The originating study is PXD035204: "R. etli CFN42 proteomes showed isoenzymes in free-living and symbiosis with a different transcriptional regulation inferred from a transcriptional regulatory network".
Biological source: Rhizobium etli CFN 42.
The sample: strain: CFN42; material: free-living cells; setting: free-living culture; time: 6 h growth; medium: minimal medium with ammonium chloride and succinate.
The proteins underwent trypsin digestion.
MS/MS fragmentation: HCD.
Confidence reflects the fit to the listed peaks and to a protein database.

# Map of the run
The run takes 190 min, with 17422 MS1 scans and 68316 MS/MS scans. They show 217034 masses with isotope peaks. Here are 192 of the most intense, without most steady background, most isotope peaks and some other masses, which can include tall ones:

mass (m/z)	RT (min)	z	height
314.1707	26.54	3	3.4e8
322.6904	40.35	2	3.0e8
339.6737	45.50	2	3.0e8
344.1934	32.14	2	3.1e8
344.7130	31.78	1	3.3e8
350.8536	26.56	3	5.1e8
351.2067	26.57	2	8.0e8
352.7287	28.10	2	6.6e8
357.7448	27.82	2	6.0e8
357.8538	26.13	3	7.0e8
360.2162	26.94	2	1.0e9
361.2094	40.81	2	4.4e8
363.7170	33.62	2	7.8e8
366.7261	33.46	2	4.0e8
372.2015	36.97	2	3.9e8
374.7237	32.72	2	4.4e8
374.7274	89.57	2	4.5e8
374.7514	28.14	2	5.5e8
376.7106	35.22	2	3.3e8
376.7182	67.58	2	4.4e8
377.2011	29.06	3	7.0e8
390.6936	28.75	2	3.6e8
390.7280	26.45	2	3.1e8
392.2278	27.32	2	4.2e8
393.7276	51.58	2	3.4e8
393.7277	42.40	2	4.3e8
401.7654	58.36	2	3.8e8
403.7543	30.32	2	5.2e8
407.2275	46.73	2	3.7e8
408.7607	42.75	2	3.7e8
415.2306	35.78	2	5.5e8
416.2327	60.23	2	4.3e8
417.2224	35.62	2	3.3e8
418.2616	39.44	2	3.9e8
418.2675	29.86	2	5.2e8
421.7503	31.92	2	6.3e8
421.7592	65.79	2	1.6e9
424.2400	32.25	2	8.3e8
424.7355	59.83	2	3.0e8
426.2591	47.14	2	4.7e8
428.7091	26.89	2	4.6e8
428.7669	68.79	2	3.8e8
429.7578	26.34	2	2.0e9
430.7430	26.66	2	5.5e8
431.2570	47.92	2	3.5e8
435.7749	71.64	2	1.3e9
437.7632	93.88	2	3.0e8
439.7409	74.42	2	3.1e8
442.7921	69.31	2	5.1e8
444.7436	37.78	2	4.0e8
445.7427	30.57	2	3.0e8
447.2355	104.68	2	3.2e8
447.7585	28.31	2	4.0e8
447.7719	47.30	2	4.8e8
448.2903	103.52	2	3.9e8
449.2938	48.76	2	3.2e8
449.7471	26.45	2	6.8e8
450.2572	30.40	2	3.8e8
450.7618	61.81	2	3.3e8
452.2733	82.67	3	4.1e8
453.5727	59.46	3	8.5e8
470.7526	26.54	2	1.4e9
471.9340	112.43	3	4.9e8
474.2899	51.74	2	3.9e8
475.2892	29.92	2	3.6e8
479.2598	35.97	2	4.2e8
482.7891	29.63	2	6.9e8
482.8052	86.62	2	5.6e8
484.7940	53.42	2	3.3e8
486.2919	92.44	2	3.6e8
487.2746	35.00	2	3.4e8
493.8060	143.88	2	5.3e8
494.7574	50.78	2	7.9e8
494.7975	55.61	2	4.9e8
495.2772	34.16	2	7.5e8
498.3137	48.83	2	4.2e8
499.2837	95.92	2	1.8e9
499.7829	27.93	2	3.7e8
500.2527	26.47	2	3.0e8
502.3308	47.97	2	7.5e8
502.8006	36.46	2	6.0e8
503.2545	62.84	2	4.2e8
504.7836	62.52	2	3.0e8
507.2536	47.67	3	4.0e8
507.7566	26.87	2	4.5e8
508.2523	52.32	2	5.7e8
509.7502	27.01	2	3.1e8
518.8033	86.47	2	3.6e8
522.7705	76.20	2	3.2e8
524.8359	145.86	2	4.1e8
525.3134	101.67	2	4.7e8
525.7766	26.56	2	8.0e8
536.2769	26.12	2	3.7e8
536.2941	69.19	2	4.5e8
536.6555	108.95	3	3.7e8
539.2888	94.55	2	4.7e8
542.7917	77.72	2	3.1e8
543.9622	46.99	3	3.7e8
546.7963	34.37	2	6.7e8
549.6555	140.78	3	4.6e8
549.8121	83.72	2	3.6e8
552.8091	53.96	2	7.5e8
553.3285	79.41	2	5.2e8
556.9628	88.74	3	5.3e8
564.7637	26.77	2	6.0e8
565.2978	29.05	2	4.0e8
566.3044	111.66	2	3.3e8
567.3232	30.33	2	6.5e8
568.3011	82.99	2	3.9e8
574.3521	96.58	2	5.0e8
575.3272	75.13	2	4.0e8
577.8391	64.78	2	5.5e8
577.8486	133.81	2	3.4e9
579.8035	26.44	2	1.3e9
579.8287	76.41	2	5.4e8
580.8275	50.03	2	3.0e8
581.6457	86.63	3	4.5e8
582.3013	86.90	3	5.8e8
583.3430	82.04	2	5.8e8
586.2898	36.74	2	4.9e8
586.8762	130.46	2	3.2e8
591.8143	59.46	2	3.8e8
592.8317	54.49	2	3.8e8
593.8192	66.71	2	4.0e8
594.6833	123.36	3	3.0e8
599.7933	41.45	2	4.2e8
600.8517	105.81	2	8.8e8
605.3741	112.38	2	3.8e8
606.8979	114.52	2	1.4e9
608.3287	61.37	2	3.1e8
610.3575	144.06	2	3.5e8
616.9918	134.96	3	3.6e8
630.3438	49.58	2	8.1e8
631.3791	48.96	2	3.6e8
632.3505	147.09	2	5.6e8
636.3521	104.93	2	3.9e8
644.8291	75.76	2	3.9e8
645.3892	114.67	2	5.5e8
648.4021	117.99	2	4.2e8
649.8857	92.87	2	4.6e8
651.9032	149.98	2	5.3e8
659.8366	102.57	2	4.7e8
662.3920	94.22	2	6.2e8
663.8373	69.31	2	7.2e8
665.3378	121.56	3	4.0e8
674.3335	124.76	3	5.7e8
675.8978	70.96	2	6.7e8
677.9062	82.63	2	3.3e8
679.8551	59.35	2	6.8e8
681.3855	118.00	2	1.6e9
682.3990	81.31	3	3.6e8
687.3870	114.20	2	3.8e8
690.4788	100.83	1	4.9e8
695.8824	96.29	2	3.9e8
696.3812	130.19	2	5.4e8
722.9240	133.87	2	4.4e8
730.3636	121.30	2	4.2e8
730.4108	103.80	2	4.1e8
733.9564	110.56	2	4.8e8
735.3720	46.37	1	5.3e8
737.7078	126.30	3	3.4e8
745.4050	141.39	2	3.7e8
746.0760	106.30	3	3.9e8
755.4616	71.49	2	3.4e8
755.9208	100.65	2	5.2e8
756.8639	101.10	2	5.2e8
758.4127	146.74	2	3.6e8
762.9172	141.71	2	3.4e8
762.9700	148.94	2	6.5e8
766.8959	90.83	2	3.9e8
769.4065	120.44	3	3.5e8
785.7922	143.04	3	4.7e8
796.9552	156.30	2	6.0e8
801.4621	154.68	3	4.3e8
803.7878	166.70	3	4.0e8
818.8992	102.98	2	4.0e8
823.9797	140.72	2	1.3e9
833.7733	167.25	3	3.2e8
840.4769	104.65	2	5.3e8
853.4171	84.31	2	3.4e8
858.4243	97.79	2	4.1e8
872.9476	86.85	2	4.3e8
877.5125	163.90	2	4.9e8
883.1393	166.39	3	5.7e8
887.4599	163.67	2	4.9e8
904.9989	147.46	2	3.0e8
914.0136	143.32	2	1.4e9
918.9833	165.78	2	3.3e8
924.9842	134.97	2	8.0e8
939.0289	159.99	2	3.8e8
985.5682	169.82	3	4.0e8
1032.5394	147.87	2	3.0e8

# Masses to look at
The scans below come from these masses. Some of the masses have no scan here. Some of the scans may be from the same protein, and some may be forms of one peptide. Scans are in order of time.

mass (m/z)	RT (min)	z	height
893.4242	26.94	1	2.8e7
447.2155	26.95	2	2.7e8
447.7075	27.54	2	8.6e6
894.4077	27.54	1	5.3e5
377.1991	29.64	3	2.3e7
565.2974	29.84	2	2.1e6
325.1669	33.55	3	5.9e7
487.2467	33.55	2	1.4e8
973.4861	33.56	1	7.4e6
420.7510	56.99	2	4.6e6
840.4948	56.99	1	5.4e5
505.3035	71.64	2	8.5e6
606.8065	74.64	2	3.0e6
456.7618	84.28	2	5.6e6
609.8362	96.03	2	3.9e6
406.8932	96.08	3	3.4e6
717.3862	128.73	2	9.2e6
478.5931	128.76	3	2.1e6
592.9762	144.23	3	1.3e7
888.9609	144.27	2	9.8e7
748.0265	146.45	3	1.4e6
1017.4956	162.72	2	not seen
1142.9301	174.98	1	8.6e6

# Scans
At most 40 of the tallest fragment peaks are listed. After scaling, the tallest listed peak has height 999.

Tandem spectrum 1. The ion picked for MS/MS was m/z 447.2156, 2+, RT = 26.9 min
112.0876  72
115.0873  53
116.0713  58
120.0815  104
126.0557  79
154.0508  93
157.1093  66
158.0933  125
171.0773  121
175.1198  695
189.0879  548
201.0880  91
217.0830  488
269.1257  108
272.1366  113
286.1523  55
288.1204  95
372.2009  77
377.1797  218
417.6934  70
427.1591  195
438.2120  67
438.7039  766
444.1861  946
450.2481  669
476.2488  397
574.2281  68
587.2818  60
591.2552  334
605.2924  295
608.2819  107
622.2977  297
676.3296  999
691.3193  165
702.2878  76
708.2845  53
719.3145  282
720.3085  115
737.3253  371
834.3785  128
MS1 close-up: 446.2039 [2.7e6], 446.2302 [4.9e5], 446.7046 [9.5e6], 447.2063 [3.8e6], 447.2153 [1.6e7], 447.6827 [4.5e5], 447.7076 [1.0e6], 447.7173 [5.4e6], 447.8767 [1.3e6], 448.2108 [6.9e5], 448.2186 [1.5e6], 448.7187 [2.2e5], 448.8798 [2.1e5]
Peptide: RDGDFQR
Match probability: 0.99
Runners-up: -
From: Small ribosomal subunit protein bS6 (rpsF, Q2KA93)
Interpreted peaks: 175.12 is y1, 450.25 is y3, 622.30 is y5, 737.33 is y6, 272.14 is b2, 444.19 is b4, 591.26 is b5, 719.31 is b6, 157.11 is y1-H2O, 158.09 is y1-NH3, 286.15 is y2-NH3, 427.16 is b4-NH3, 574.23 is b5-NH3, 702.29 is b6-NH3, 691.32 is a6, 438.21 is parent-H2O++, 438.70 is parent-NH3++, 112.09 is imm. R-NH3, 120.08 is imm. F

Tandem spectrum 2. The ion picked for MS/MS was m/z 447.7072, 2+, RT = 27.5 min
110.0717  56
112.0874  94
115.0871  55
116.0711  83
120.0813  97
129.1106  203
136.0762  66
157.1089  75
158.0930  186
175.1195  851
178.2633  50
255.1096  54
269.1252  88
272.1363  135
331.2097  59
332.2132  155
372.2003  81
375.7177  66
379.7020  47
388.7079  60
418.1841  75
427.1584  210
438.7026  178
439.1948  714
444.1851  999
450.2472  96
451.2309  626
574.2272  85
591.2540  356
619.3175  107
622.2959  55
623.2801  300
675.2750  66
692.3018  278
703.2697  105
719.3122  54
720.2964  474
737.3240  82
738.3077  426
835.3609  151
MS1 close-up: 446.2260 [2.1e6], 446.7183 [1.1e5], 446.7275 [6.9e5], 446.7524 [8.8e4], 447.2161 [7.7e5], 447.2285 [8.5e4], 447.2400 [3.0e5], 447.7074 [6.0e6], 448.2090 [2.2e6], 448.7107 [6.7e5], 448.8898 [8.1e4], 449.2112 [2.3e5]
Compared with scan 1, the neutral mass is about 0.98 Da heavier. Shared peaks include scan 1's b2, b4, b5 and y1. Shifted by that mass: scan 1's b6 to 720.30, y3 to 451.23, y5 to 623.28, y6 to 738.31.
Peptide: RDGDFQ[Deamidated]R
Match probability: 0.99
Runners-up: -
From: Small ribosomal subunit protein bS6 (rpsF, Q2KA93)
Interpreted peaks: 175.12 is y1, 451.23 is y3, 623.28 is y5, 738.31 is y6, 272.14 is b2, 444.19 is b4, 591.25 is b5, 720.30 is b6, 157.11 is y1-H2O, 158.09 is y1-NH3, 255.11 is b2-NH3, 427.16 is b4-NH3, 574.23 is b5-NH3, 703.27 is b6-NH3, 692.30 is a6, 438.70 is parent-H2O++, 439.19 is parent-NH3++, 112.09 is imm. R-NH3, 120.08 is imm. F

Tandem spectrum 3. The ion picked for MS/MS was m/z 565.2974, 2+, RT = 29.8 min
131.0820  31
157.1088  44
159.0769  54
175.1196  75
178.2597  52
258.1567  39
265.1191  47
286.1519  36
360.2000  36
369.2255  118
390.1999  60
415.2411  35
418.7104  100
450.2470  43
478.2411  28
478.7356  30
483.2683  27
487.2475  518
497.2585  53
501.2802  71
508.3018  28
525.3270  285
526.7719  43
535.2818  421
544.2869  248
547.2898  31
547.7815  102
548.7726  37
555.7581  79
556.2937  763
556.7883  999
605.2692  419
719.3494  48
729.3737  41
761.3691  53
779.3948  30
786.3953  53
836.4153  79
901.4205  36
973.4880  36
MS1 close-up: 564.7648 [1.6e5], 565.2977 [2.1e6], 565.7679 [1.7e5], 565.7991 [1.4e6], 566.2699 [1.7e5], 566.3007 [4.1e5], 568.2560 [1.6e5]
Peptide: REFGDRPPR
Match probability: 0.99
Runners-up: -
From: Small ribosomal subunit protein bS6 (rpsF, Q2KA93)
Interpreted peaks: 175.12 is y1, 369.23 is y3, 525.33 is y4, 973.49 is y8, 487.25 is y8++, 286.15 is b2, 605.27 is b5, 761.37 is b6, 478.24 is b8++, 157.11 is y1-H2O, 508.30 is y4-NH3, 478.74 is y8-NH3++, 258.16 is a2, 556.29 is parent-H2O++, 556.79 is parent-NH3++

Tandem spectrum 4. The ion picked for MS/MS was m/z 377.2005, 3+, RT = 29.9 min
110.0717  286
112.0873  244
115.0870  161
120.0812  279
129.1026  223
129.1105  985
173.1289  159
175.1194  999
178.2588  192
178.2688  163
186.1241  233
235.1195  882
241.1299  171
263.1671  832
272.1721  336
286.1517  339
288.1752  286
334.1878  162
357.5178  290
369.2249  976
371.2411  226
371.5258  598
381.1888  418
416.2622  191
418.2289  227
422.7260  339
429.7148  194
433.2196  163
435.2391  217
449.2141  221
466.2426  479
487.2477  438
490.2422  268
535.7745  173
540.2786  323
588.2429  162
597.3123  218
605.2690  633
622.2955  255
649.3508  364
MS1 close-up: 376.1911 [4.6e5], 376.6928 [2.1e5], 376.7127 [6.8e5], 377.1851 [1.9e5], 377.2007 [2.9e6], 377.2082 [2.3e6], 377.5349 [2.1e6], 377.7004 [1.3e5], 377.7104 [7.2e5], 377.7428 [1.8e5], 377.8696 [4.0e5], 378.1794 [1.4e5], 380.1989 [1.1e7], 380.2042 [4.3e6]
Same neutral mass as scan 3, in a different charge state and at about the same time. The peaks in common include scan 3's b2, b5, y1, y3 and y8++.
Peptide: REFGDRPPR
Match probability: 0.99
Runners-up: -
From: Small ribosomal subunit protein bS6 (rpsF, Q2KA93)
Interpreted peaks: 175.12 is y1, 272.17 is y2, 369.22 is y3, 263.17 is y4++, 422.73 is y7++, 487.25 is y8++, 286.15 is b2, 433.22 is b3, 490.24 is b4, 605.27 is b5, 381.19 is b6++, 429.71 is b7++, 588.24 is b5-NH3, 371.53 is parent-NH3+++, 466.24 is int DRPP, 112.09 is imm. R-NH3, 120.08 is imm. F

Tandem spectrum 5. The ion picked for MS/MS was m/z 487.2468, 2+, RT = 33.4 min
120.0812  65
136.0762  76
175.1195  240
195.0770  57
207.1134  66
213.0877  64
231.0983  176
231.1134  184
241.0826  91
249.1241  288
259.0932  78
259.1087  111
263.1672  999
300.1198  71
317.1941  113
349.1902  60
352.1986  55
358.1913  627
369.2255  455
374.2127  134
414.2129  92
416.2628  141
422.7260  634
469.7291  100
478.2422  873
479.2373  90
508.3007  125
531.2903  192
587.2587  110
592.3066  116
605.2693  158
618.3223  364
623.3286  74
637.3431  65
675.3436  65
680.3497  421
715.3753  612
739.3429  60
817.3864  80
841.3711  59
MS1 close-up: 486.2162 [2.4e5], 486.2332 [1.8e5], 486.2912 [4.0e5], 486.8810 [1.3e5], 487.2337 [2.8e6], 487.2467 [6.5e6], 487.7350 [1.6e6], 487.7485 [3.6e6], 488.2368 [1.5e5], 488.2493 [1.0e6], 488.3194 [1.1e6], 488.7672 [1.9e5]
Relative to scan 4, the neutral mass is about 156.10 Da lighter. The peaks in common include that scan's y1, y3, y4++ and y7++.
Peptide: EFGDRPPR
Match probability: 0.99
Runners-up: -
From: Small ribosomal subunit protein bS6 (rpsF, Q2KA93)
Interpreted peaks: 175.12 is y1, 369.23 is y3, 263.17 is y4++, 349.19 is y6++, 422.73 is y7++, 605.27 is b5, 352.20 is y3-NH3, 508.30 is y4-NH3, 623.33 is y5-NH3, 680.35 is y6-NH3, 414.21 is y7-NH3++, 259.11 is b2-H2O, 587.26 is b5-H2O, 249.12 is a2, 478.24 is parent-H2O++, 120.08 is imm. F
Further peaks fit a co-eluting peptide: EEPSDVAAR, charge 2, m/z 487.23; its peaks: 259.09 is b2, 317.19 is y3, 416.26 is y4, 531.29 is y5, 618.32 is y6, 715.38 is y7

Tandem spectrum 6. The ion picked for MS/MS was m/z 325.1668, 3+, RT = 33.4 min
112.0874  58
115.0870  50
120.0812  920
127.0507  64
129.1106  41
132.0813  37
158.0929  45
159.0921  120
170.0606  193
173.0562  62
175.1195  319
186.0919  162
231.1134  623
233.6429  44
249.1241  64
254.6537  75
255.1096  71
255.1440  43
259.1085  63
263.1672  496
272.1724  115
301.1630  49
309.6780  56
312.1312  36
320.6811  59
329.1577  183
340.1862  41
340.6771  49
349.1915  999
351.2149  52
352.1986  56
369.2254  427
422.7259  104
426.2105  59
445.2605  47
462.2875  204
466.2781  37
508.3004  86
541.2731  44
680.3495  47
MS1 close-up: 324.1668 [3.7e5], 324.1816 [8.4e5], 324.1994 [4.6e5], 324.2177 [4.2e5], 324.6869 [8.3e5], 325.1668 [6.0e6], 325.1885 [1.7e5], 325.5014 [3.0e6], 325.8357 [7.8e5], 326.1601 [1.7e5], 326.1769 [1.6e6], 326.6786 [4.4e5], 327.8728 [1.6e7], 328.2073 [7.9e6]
Same neutral mass as scan 5, in a different charge state and at about the same time. Recurring here: scan 5's y1, y3, y4++, y6++ and y7++.
Peptide: EFGDRPPR
Match probability: 0.99
Runners-up: -
From: Small ribosomal subunit protein bS6 (rpsF, Q2KA93)
Interpreted peaks: 175.12 is y1, 272.17 is y2, 369.23 is y3, 263.17 is y4++, 320.68 is y5++, 349.19 is y6++, 422.73 is y7++, 158.09 is y1-NH3, 255.14 is y2-NH3, 351.21 is y3-H2O, 352.20 is y3-NH3, 508.30 is y4-NH3, 254.65 is y4-NH3++, 680.35 is y6-NH3, 340.19 is y6-H2O++, 340.68 is y6-NH3++, 259.11 is b2-H2O, 249.12 is a2, 173.06 is int GD, 329.16 is int GDR, 426.21 is int GDRP, 112.09 is imm. R-NH3, 120.08 is imm. F

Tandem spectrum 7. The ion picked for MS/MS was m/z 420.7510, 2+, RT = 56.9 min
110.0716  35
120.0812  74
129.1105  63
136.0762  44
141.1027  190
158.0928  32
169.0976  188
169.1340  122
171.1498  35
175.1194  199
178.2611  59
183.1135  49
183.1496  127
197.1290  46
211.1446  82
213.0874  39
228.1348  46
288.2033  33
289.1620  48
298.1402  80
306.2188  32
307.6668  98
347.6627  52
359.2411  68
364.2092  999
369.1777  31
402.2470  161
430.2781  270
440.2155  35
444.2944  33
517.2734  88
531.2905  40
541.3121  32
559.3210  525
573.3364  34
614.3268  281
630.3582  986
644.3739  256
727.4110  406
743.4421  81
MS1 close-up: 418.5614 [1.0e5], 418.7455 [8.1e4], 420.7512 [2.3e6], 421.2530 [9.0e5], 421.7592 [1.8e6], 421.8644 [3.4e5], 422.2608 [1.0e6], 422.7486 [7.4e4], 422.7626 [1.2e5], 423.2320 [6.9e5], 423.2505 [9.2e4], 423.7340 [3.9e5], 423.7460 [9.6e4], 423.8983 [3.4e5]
Peptide: LPAEAAIR
Match probability: 0.85
Runners-up: IPLDINR (0.15)
The fragments do not clearly separate these candidates.
From: Hypothetical conserved protein (RHE_PF00371, Q2JYS5)
Interpreted peaks for the leading candidate: 175.12 is y1, 288.20 is y2, 359.24 is y3, 430.28 is y4, 559.32 is y5, 630.36 is y6, 727.41 is y7, 364.21 is y7++, 211.14 is b2, 158.09 is y1-NH3, 541.31 is y5-H2O, 183.15 is a2, 141.10 is int PA-CO, 169.10 is int PA, 298.14 is int PAE, 369.18 is int PAEA, 440.22 is int PAEAA

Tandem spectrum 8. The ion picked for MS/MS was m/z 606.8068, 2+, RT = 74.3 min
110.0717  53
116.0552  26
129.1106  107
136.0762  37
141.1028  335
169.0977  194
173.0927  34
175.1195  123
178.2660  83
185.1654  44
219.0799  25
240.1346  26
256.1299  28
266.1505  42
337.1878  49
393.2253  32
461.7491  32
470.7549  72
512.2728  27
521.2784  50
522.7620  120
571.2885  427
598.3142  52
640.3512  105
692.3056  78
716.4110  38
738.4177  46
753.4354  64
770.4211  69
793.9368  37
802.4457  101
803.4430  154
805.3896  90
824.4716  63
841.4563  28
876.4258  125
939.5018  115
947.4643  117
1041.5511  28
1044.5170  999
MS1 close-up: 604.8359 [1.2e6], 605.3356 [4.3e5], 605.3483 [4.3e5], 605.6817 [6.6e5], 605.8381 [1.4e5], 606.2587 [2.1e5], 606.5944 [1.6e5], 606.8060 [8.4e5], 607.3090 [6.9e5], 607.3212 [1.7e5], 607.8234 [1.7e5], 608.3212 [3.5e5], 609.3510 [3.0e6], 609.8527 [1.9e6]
Peptide: APPAAIQEMER
Match probability: 0.99
Runners-up: -
From: Small ribosomal subunit protein bS6 (rpsF, Q2KA93)
Interpreted peaks: 175.12 is y1, 692.31 is y5, 805.39 is y6, 876.43 is y7, 947.46 is y8, 1044.52 is y9, 522.76 is y9++, 571.29 is y10++, 169.10 is b2, 266.15 is b3, 337.19 is b4, 141.10 is a2, 240.13 is int PAA

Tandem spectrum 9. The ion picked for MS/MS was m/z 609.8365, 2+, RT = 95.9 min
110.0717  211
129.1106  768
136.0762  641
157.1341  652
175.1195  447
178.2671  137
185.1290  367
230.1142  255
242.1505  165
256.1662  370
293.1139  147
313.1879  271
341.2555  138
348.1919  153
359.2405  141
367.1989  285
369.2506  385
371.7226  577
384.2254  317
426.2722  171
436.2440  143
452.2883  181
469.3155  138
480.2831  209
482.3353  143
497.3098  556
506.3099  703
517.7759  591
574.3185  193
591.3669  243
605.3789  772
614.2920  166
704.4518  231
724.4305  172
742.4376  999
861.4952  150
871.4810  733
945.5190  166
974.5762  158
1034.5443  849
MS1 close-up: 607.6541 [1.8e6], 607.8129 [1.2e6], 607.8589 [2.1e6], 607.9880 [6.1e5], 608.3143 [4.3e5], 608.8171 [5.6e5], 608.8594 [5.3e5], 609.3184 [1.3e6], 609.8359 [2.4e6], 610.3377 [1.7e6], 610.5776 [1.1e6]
Peptide: ALYEHVFLAR
Match probability: 0.99
Runners-up: -
From: Small ribosomal subunit protein bS6 (rpsF, Q2KA93)
Interpreted peaks: 175.12 is y1, 359.24 is y3, 506.31 is y4, 605.38 is y5, 742.44 is y6, 371.72 is y6++, 871.48 is y7, 436.24 is y7++, 1034.54 is y8, 517.78 is y8++, 574.32 is y9++, 185.13 is b2, 348.19 is b3, 614.29 is b5, 157.13 is a2, 293.11 is int YE, 110.07 is imm. H, 136.08 is imm. Y

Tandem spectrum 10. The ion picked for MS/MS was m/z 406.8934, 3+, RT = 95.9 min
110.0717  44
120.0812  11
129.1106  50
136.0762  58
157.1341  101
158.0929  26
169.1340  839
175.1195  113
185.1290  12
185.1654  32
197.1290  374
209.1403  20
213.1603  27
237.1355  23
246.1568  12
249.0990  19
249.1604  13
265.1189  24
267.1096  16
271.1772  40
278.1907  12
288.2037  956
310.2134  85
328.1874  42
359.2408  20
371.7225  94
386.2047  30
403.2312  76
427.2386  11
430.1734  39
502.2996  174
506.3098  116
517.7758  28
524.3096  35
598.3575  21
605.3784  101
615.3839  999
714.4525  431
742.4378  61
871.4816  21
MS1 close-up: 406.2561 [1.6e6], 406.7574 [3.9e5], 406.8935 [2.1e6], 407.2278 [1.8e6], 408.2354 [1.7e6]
The same neutral mass as scan 9, at another charge and at about the same time. The peaks in common include that scan's y1, y3, y4, y5, y6, y6++, y7 and y8++.
Peptide: ALYEHVFLAR
Match probability: 0.99
Runners-up: -
From: Small ribosomal subunit protein bS6 (rpsF, Q2KA93)
Interpreted peaks: 175.12 is y1, 246.16 is y2, 359.24 is y3, 506.31 is y4, 605.38 is y5, 742.44 is y6, 371.72 is y6++, 871.48 is y7, 517.78 is y8++, 185.13 is b2, 158.09 is y1-NH3, 427.24 is y7-H2O++, 157.13 is a2, 110.07 is imm. H, 120.08 is imm. F, 136.08 is imm. Y

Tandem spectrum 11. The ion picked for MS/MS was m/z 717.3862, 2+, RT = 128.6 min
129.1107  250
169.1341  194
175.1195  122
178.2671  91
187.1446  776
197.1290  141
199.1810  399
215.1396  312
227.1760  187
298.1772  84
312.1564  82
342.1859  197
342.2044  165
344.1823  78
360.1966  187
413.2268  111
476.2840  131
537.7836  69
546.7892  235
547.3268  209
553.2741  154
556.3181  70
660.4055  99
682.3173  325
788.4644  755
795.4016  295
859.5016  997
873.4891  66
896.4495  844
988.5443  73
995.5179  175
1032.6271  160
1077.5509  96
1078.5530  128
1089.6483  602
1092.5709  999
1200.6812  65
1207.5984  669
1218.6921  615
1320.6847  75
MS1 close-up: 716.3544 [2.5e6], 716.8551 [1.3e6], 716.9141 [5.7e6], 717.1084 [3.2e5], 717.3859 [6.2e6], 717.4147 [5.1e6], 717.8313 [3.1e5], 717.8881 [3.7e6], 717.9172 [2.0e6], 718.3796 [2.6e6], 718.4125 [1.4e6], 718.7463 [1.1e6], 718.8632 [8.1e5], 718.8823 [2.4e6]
Peptide: ILDPVTIEAYGSR
Match probability: 0.99
Runners-up: -
From: Ribosome-recycling factor (frr, Q2K8Y4)
Interpreted peaks: 175.12 is y1, 553.27 is y5, 682.32 is y6, 795.40 is y7, 896.45 is y8, 995.52 is y9, 1092.57 is y10, 546.79 is y10++, 1207.60 is y11, 1320.68 is y12, 227.18 is b2, 342.20 is b3, 537.78 is y10-H2O++, 199.18 is a2, 169.13 is int PV-CO, 187.14 is int TI-CO, 197.13 is int PV, 215.14 is int TI, 298.18 is int PVT, 312.16 is int DPV, 344.18 is int TIE

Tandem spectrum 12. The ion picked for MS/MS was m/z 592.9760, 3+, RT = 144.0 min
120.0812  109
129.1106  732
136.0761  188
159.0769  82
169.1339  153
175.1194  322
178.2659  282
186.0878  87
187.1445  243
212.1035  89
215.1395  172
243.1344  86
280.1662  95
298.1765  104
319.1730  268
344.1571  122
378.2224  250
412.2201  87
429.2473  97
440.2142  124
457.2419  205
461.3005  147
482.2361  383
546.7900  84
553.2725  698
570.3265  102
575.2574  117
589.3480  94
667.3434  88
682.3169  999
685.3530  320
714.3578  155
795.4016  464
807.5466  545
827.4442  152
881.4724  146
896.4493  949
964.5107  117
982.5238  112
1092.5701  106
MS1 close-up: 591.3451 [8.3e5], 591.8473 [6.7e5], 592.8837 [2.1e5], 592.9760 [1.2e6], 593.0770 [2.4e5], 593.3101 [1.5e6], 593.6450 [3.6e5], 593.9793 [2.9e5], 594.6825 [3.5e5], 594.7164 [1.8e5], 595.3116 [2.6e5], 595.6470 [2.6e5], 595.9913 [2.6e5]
Compared with scan 11, this peptide measures about 343.15 Da heavier. The peaks in common include that scan's y1, y5, y6, y7, y8, y10 and y10++. Moved by the same mass: that scan's b2 to 570.33 (b6 here), b3 to 685.35 (b7 here).
Peptide: ASANILDPVTIEAYGSR
Match probability: 0.99
Runners-up: -
From: Ribosome-recycling factor (frr, Q2K8Y4)
Interpreted peaks: 175.12 is y1, 319.17 is y3, 482.24 is y4, 553.27 is y5, 682.32 is y6, 795.40 is y7, 896.45 is y8, 1092.57 is y10, 546.79 is y10++, 159.08 is b2, 344.16 is b4, 457.24 is b5, 570.33 is b6, 685.35 is b7, 881.47 is b9, 982.52 is b10, 212.10 is b3-H2O, 440.21 is b5-NH3, 667.34 is b7-H2O, 964.51 is b10-H2O, 429.25 is a5, 186.09 is int AN, 187.14 is int TI-CO, 215.14 is int TI, 243.13 is int IE, 280.17 is int PVT-H2O, 298.18 is int PVT, 136.08 is imm. Y

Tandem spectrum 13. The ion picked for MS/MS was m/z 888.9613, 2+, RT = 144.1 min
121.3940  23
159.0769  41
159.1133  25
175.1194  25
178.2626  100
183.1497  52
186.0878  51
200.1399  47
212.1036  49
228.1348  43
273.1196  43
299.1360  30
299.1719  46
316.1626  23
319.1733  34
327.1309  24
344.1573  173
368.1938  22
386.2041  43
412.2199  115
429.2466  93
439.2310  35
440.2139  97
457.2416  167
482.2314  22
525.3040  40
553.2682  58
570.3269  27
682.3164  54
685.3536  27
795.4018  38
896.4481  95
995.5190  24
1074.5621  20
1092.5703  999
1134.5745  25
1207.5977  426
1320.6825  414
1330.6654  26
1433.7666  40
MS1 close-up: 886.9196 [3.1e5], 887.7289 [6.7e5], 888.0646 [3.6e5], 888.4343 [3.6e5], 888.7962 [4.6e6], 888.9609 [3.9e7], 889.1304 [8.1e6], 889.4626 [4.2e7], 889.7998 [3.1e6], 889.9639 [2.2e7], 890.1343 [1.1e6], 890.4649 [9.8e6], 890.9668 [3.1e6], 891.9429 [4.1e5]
Same neutral mass as scan 12, in a different charge state and at about the same time. Recurring here: that scan's b6, b7, y1, y3, y6, y7, y8 and y10.
Peptide: ASANILDPVTIEAYGSR
Match probability: 0.99
Runners-up: -
From: Ribosome-recycling factor (frr, Q2K8Y4)
Interpreted peaks: 175.12 is y1, 319.17 is y3, 682.32 is y6, 795.40 is y7, 896.45 is y8, 995.52 is y9, 1092.57 is y10, 1207.60 is y11, 1320.68 is y12, 1433.77 is y13, 159.08 is b2, 344.16 is b4, 457.24 is b5, 570.33 is b6, 685.35 is b7, 1074.56 is y10-H2O, 212.10 is b3-H2O, 327.13 is b4-NH3, 439.23 is b5-H2O, 440.21 is b5-NH3, 316.16 is a4, 429.25 is a5, 186.09 is int AN, 200.14 is int NI-CO, 228.13 is int NI, 273.12 is int SAN, 299.17 is int ANI, 386.20 is int SANI

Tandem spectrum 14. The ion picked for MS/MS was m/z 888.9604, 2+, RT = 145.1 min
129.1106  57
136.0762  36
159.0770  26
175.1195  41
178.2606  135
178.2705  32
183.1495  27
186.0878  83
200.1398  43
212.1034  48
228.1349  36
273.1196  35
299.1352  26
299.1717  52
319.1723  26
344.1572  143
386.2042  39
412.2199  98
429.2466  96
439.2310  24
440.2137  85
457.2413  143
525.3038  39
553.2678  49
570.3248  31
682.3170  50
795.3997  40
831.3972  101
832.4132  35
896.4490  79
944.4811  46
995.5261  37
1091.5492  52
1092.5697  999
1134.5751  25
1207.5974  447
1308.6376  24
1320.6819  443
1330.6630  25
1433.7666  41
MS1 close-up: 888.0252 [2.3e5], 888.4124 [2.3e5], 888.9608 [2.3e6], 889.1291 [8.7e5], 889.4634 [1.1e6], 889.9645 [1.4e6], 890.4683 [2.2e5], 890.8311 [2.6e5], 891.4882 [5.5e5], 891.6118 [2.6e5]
The same neutral mass as scan 12, at another charge. The peaks in common include that scan's b5, b6, y1, y3, y6, y7, y8 and y10.
Peptide: ASANILDPVTIEAYGSR
Match probability: 0.99
Runners-up: -
From: Ribosome-recycling factor (frr, Q2K8Y4)
Interpreted peaks: 175.12 is y1, 319.17 is y3, 682.32 is y6, 795.40 is y7, 896.45 is y8, 995.53 is y9, 1092.57 is y10, 1207.60 is y11, 1320.68 is y12, 1433.77 is y13, 159.08 is b2, 344.16 is b4, 457.24 is b5, 570.32 is b6, 212.10 is b3-H2O, 439.23 is b5-H2O, 440.21 is b5-NH3, 429.25 is a5, 186.09 is int AN, 200.14 is int NI-CO, 228.13 is int NI, 273.12 is int SAN, 299.17 is int ANI, 386.20 is int SANI, 136.08 is imm. Y

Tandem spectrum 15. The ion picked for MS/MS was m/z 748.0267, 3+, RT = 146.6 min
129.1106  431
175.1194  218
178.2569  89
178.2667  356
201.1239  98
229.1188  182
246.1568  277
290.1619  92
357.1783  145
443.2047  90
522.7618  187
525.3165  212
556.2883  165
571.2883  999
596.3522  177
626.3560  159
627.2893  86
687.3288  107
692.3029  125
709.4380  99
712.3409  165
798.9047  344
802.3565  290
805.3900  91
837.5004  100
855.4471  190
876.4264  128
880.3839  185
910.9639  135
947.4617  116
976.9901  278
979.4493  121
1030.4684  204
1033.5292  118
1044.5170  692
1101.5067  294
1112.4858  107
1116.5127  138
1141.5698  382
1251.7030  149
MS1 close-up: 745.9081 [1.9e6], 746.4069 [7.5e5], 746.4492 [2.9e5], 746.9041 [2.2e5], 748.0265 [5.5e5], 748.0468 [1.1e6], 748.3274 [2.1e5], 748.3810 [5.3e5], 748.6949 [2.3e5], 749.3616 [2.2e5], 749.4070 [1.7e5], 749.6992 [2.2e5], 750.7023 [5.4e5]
Compared with scan 8, the neutral mass is about 1029.46 Da heavier. Recurring here: that scan's y1, y5, y6, y7, y8, y9, y9++ and y10++.
Peptide: AHYALMDIDAPPAAIQEMER
Match probability: 0.99
Runners-up: -
From: Small ribosomal subunit protein bS6 (rpsF, Q2KA93)
Interpreted peaks: 175.12 is y1, 692.30 is y5, 805.39 is y6, 876.43 is y7, 947.46 is y8, 1044.52 is y9, 522.76 is y9++, 1141.57 is y10, 571.29 is y10++, 443.20 is b4, 556.29 is b5, 687.33 is b6, 802.36 is b7, 1030.47 is b9, 1101.51 is b10, 201.12 is int DI-CO, 229.12 is int DI

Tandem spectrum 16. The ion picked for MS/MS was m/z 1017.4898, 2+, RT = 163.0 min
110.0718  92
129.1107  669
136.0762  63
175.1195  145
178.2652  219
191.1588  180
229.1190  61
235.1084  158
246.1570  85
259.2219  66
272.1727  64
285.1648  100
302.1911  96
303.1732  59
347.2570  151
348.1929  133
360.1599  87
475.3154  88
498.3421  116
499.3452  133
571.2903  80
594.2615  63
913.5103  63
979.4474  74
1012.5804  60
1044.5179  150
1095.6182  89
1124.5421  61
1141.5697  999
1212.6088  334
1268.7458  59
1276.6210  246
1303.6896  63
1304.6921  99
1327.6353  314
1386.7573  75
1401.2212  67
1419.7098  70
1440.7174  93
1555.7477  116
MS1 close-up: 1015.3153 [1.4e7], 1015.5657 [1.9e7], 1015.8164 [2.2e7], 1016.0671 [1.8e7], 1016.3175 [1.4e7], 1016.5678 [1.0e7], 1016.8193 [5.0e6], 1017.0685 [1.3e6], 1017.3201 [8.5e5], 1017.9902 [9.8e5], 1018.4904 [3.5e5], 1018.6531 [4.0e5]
Against scan 15, the neutral mass is about 208.09 Da lighter. The peaks in common include that scan's y1, y9, y10 and y10++. Moved by the same mass: scan 15's b4 to 235.11 (b2 here), b5 to 348.19 (b3 here), b7 to 594.26 (b5 here).
Peptide: YALMDIDAPPAAIQEMER
Match probability: 0.99
Runners-up: -
From: Small ribosomal subunit protein bS6 (rpsF, Q2KA93)
Interpreted peaks: 175.12 is y1, 1044.52 is y9, 1141.57 is y10, 571.29 is y10++, 1212.61 is y11, 1327.64 is y12, 1440.72 is y13, 1555.75 is y14, 235.11 is b2, 348.19 is b3, 594.26 is b5, 1124.54 is y10-NH3, 229.12 is int DI, 360.16 is int LMD, 136.08 is imm. Y

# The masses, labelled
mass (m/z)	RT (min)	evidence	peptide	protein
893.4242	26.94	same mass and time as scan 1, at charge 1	RDGDFQR	rpsF
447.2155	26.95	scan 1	RDGDFQR	rpsF
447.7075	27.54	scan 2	RDGDFQ[Deamidated]R	rpsF
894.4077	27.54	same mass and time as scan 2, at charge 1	RDGDFQ[Deamidated]R	rpsF
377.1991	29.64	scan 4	REFGDRPPR	rpsF
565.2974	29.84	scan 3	REFGDRPPR	rpsF
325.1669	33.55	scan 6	EFGDRPPR	rpsF
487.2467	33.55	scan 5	EFGDRPPR	rpsF
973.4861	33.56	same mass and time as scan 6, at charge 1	EFGDRPPR	rpsF
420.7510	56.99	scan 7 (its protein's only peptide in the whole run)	LPAEAAIR	Hypothetical conserved protein (Q2JYS5) (rests on one peptide)
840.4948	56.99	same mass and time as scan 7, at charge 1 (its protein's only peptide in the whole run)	LPAEAAIR	Hypothetical conserved protein (Q2JYS5) (rests on one peptide)
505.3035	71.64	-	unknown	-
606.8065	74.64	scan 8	APPAAIQEMER	rpsF
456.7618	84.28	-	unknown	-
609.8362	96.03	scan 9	ALYEHVFLAR	rpsF
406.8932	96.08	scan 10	ALYEHVFLAR	rpsF
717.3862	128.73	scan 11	ILDPVTIEAYGSR	frr
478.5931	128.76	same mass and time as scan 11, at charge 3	ILDPVTIEAYGSR	frr
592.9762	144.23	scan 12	ASANILDPVTIEAYGSR	frr
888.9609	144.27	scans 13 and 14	ASANILDPVTIEAYGSR	frr
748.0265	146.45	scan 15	AHYALMDIDAPPAAIQEMER	rpsF
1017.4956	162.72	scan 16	YALMDIDAPPAAIQEMER	rpsF
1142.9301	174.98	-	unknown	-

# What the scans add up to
- Scans 1, 2, 3, 4, 5, 6, 8, 9, 10, 15 and 16: 7 peptides of Small ribosomal subunit protein bS6 (rpsF, Q2KA93). These scans cover residues 2-11, 58-77 and 124-139 of its 152 residues.
- Scans 11, 12, 13 and 14: 2 peptides of Ribosome-recycling factor (frr, Q2K8Y4). These scans cover residues 33-49 of its 186 residues.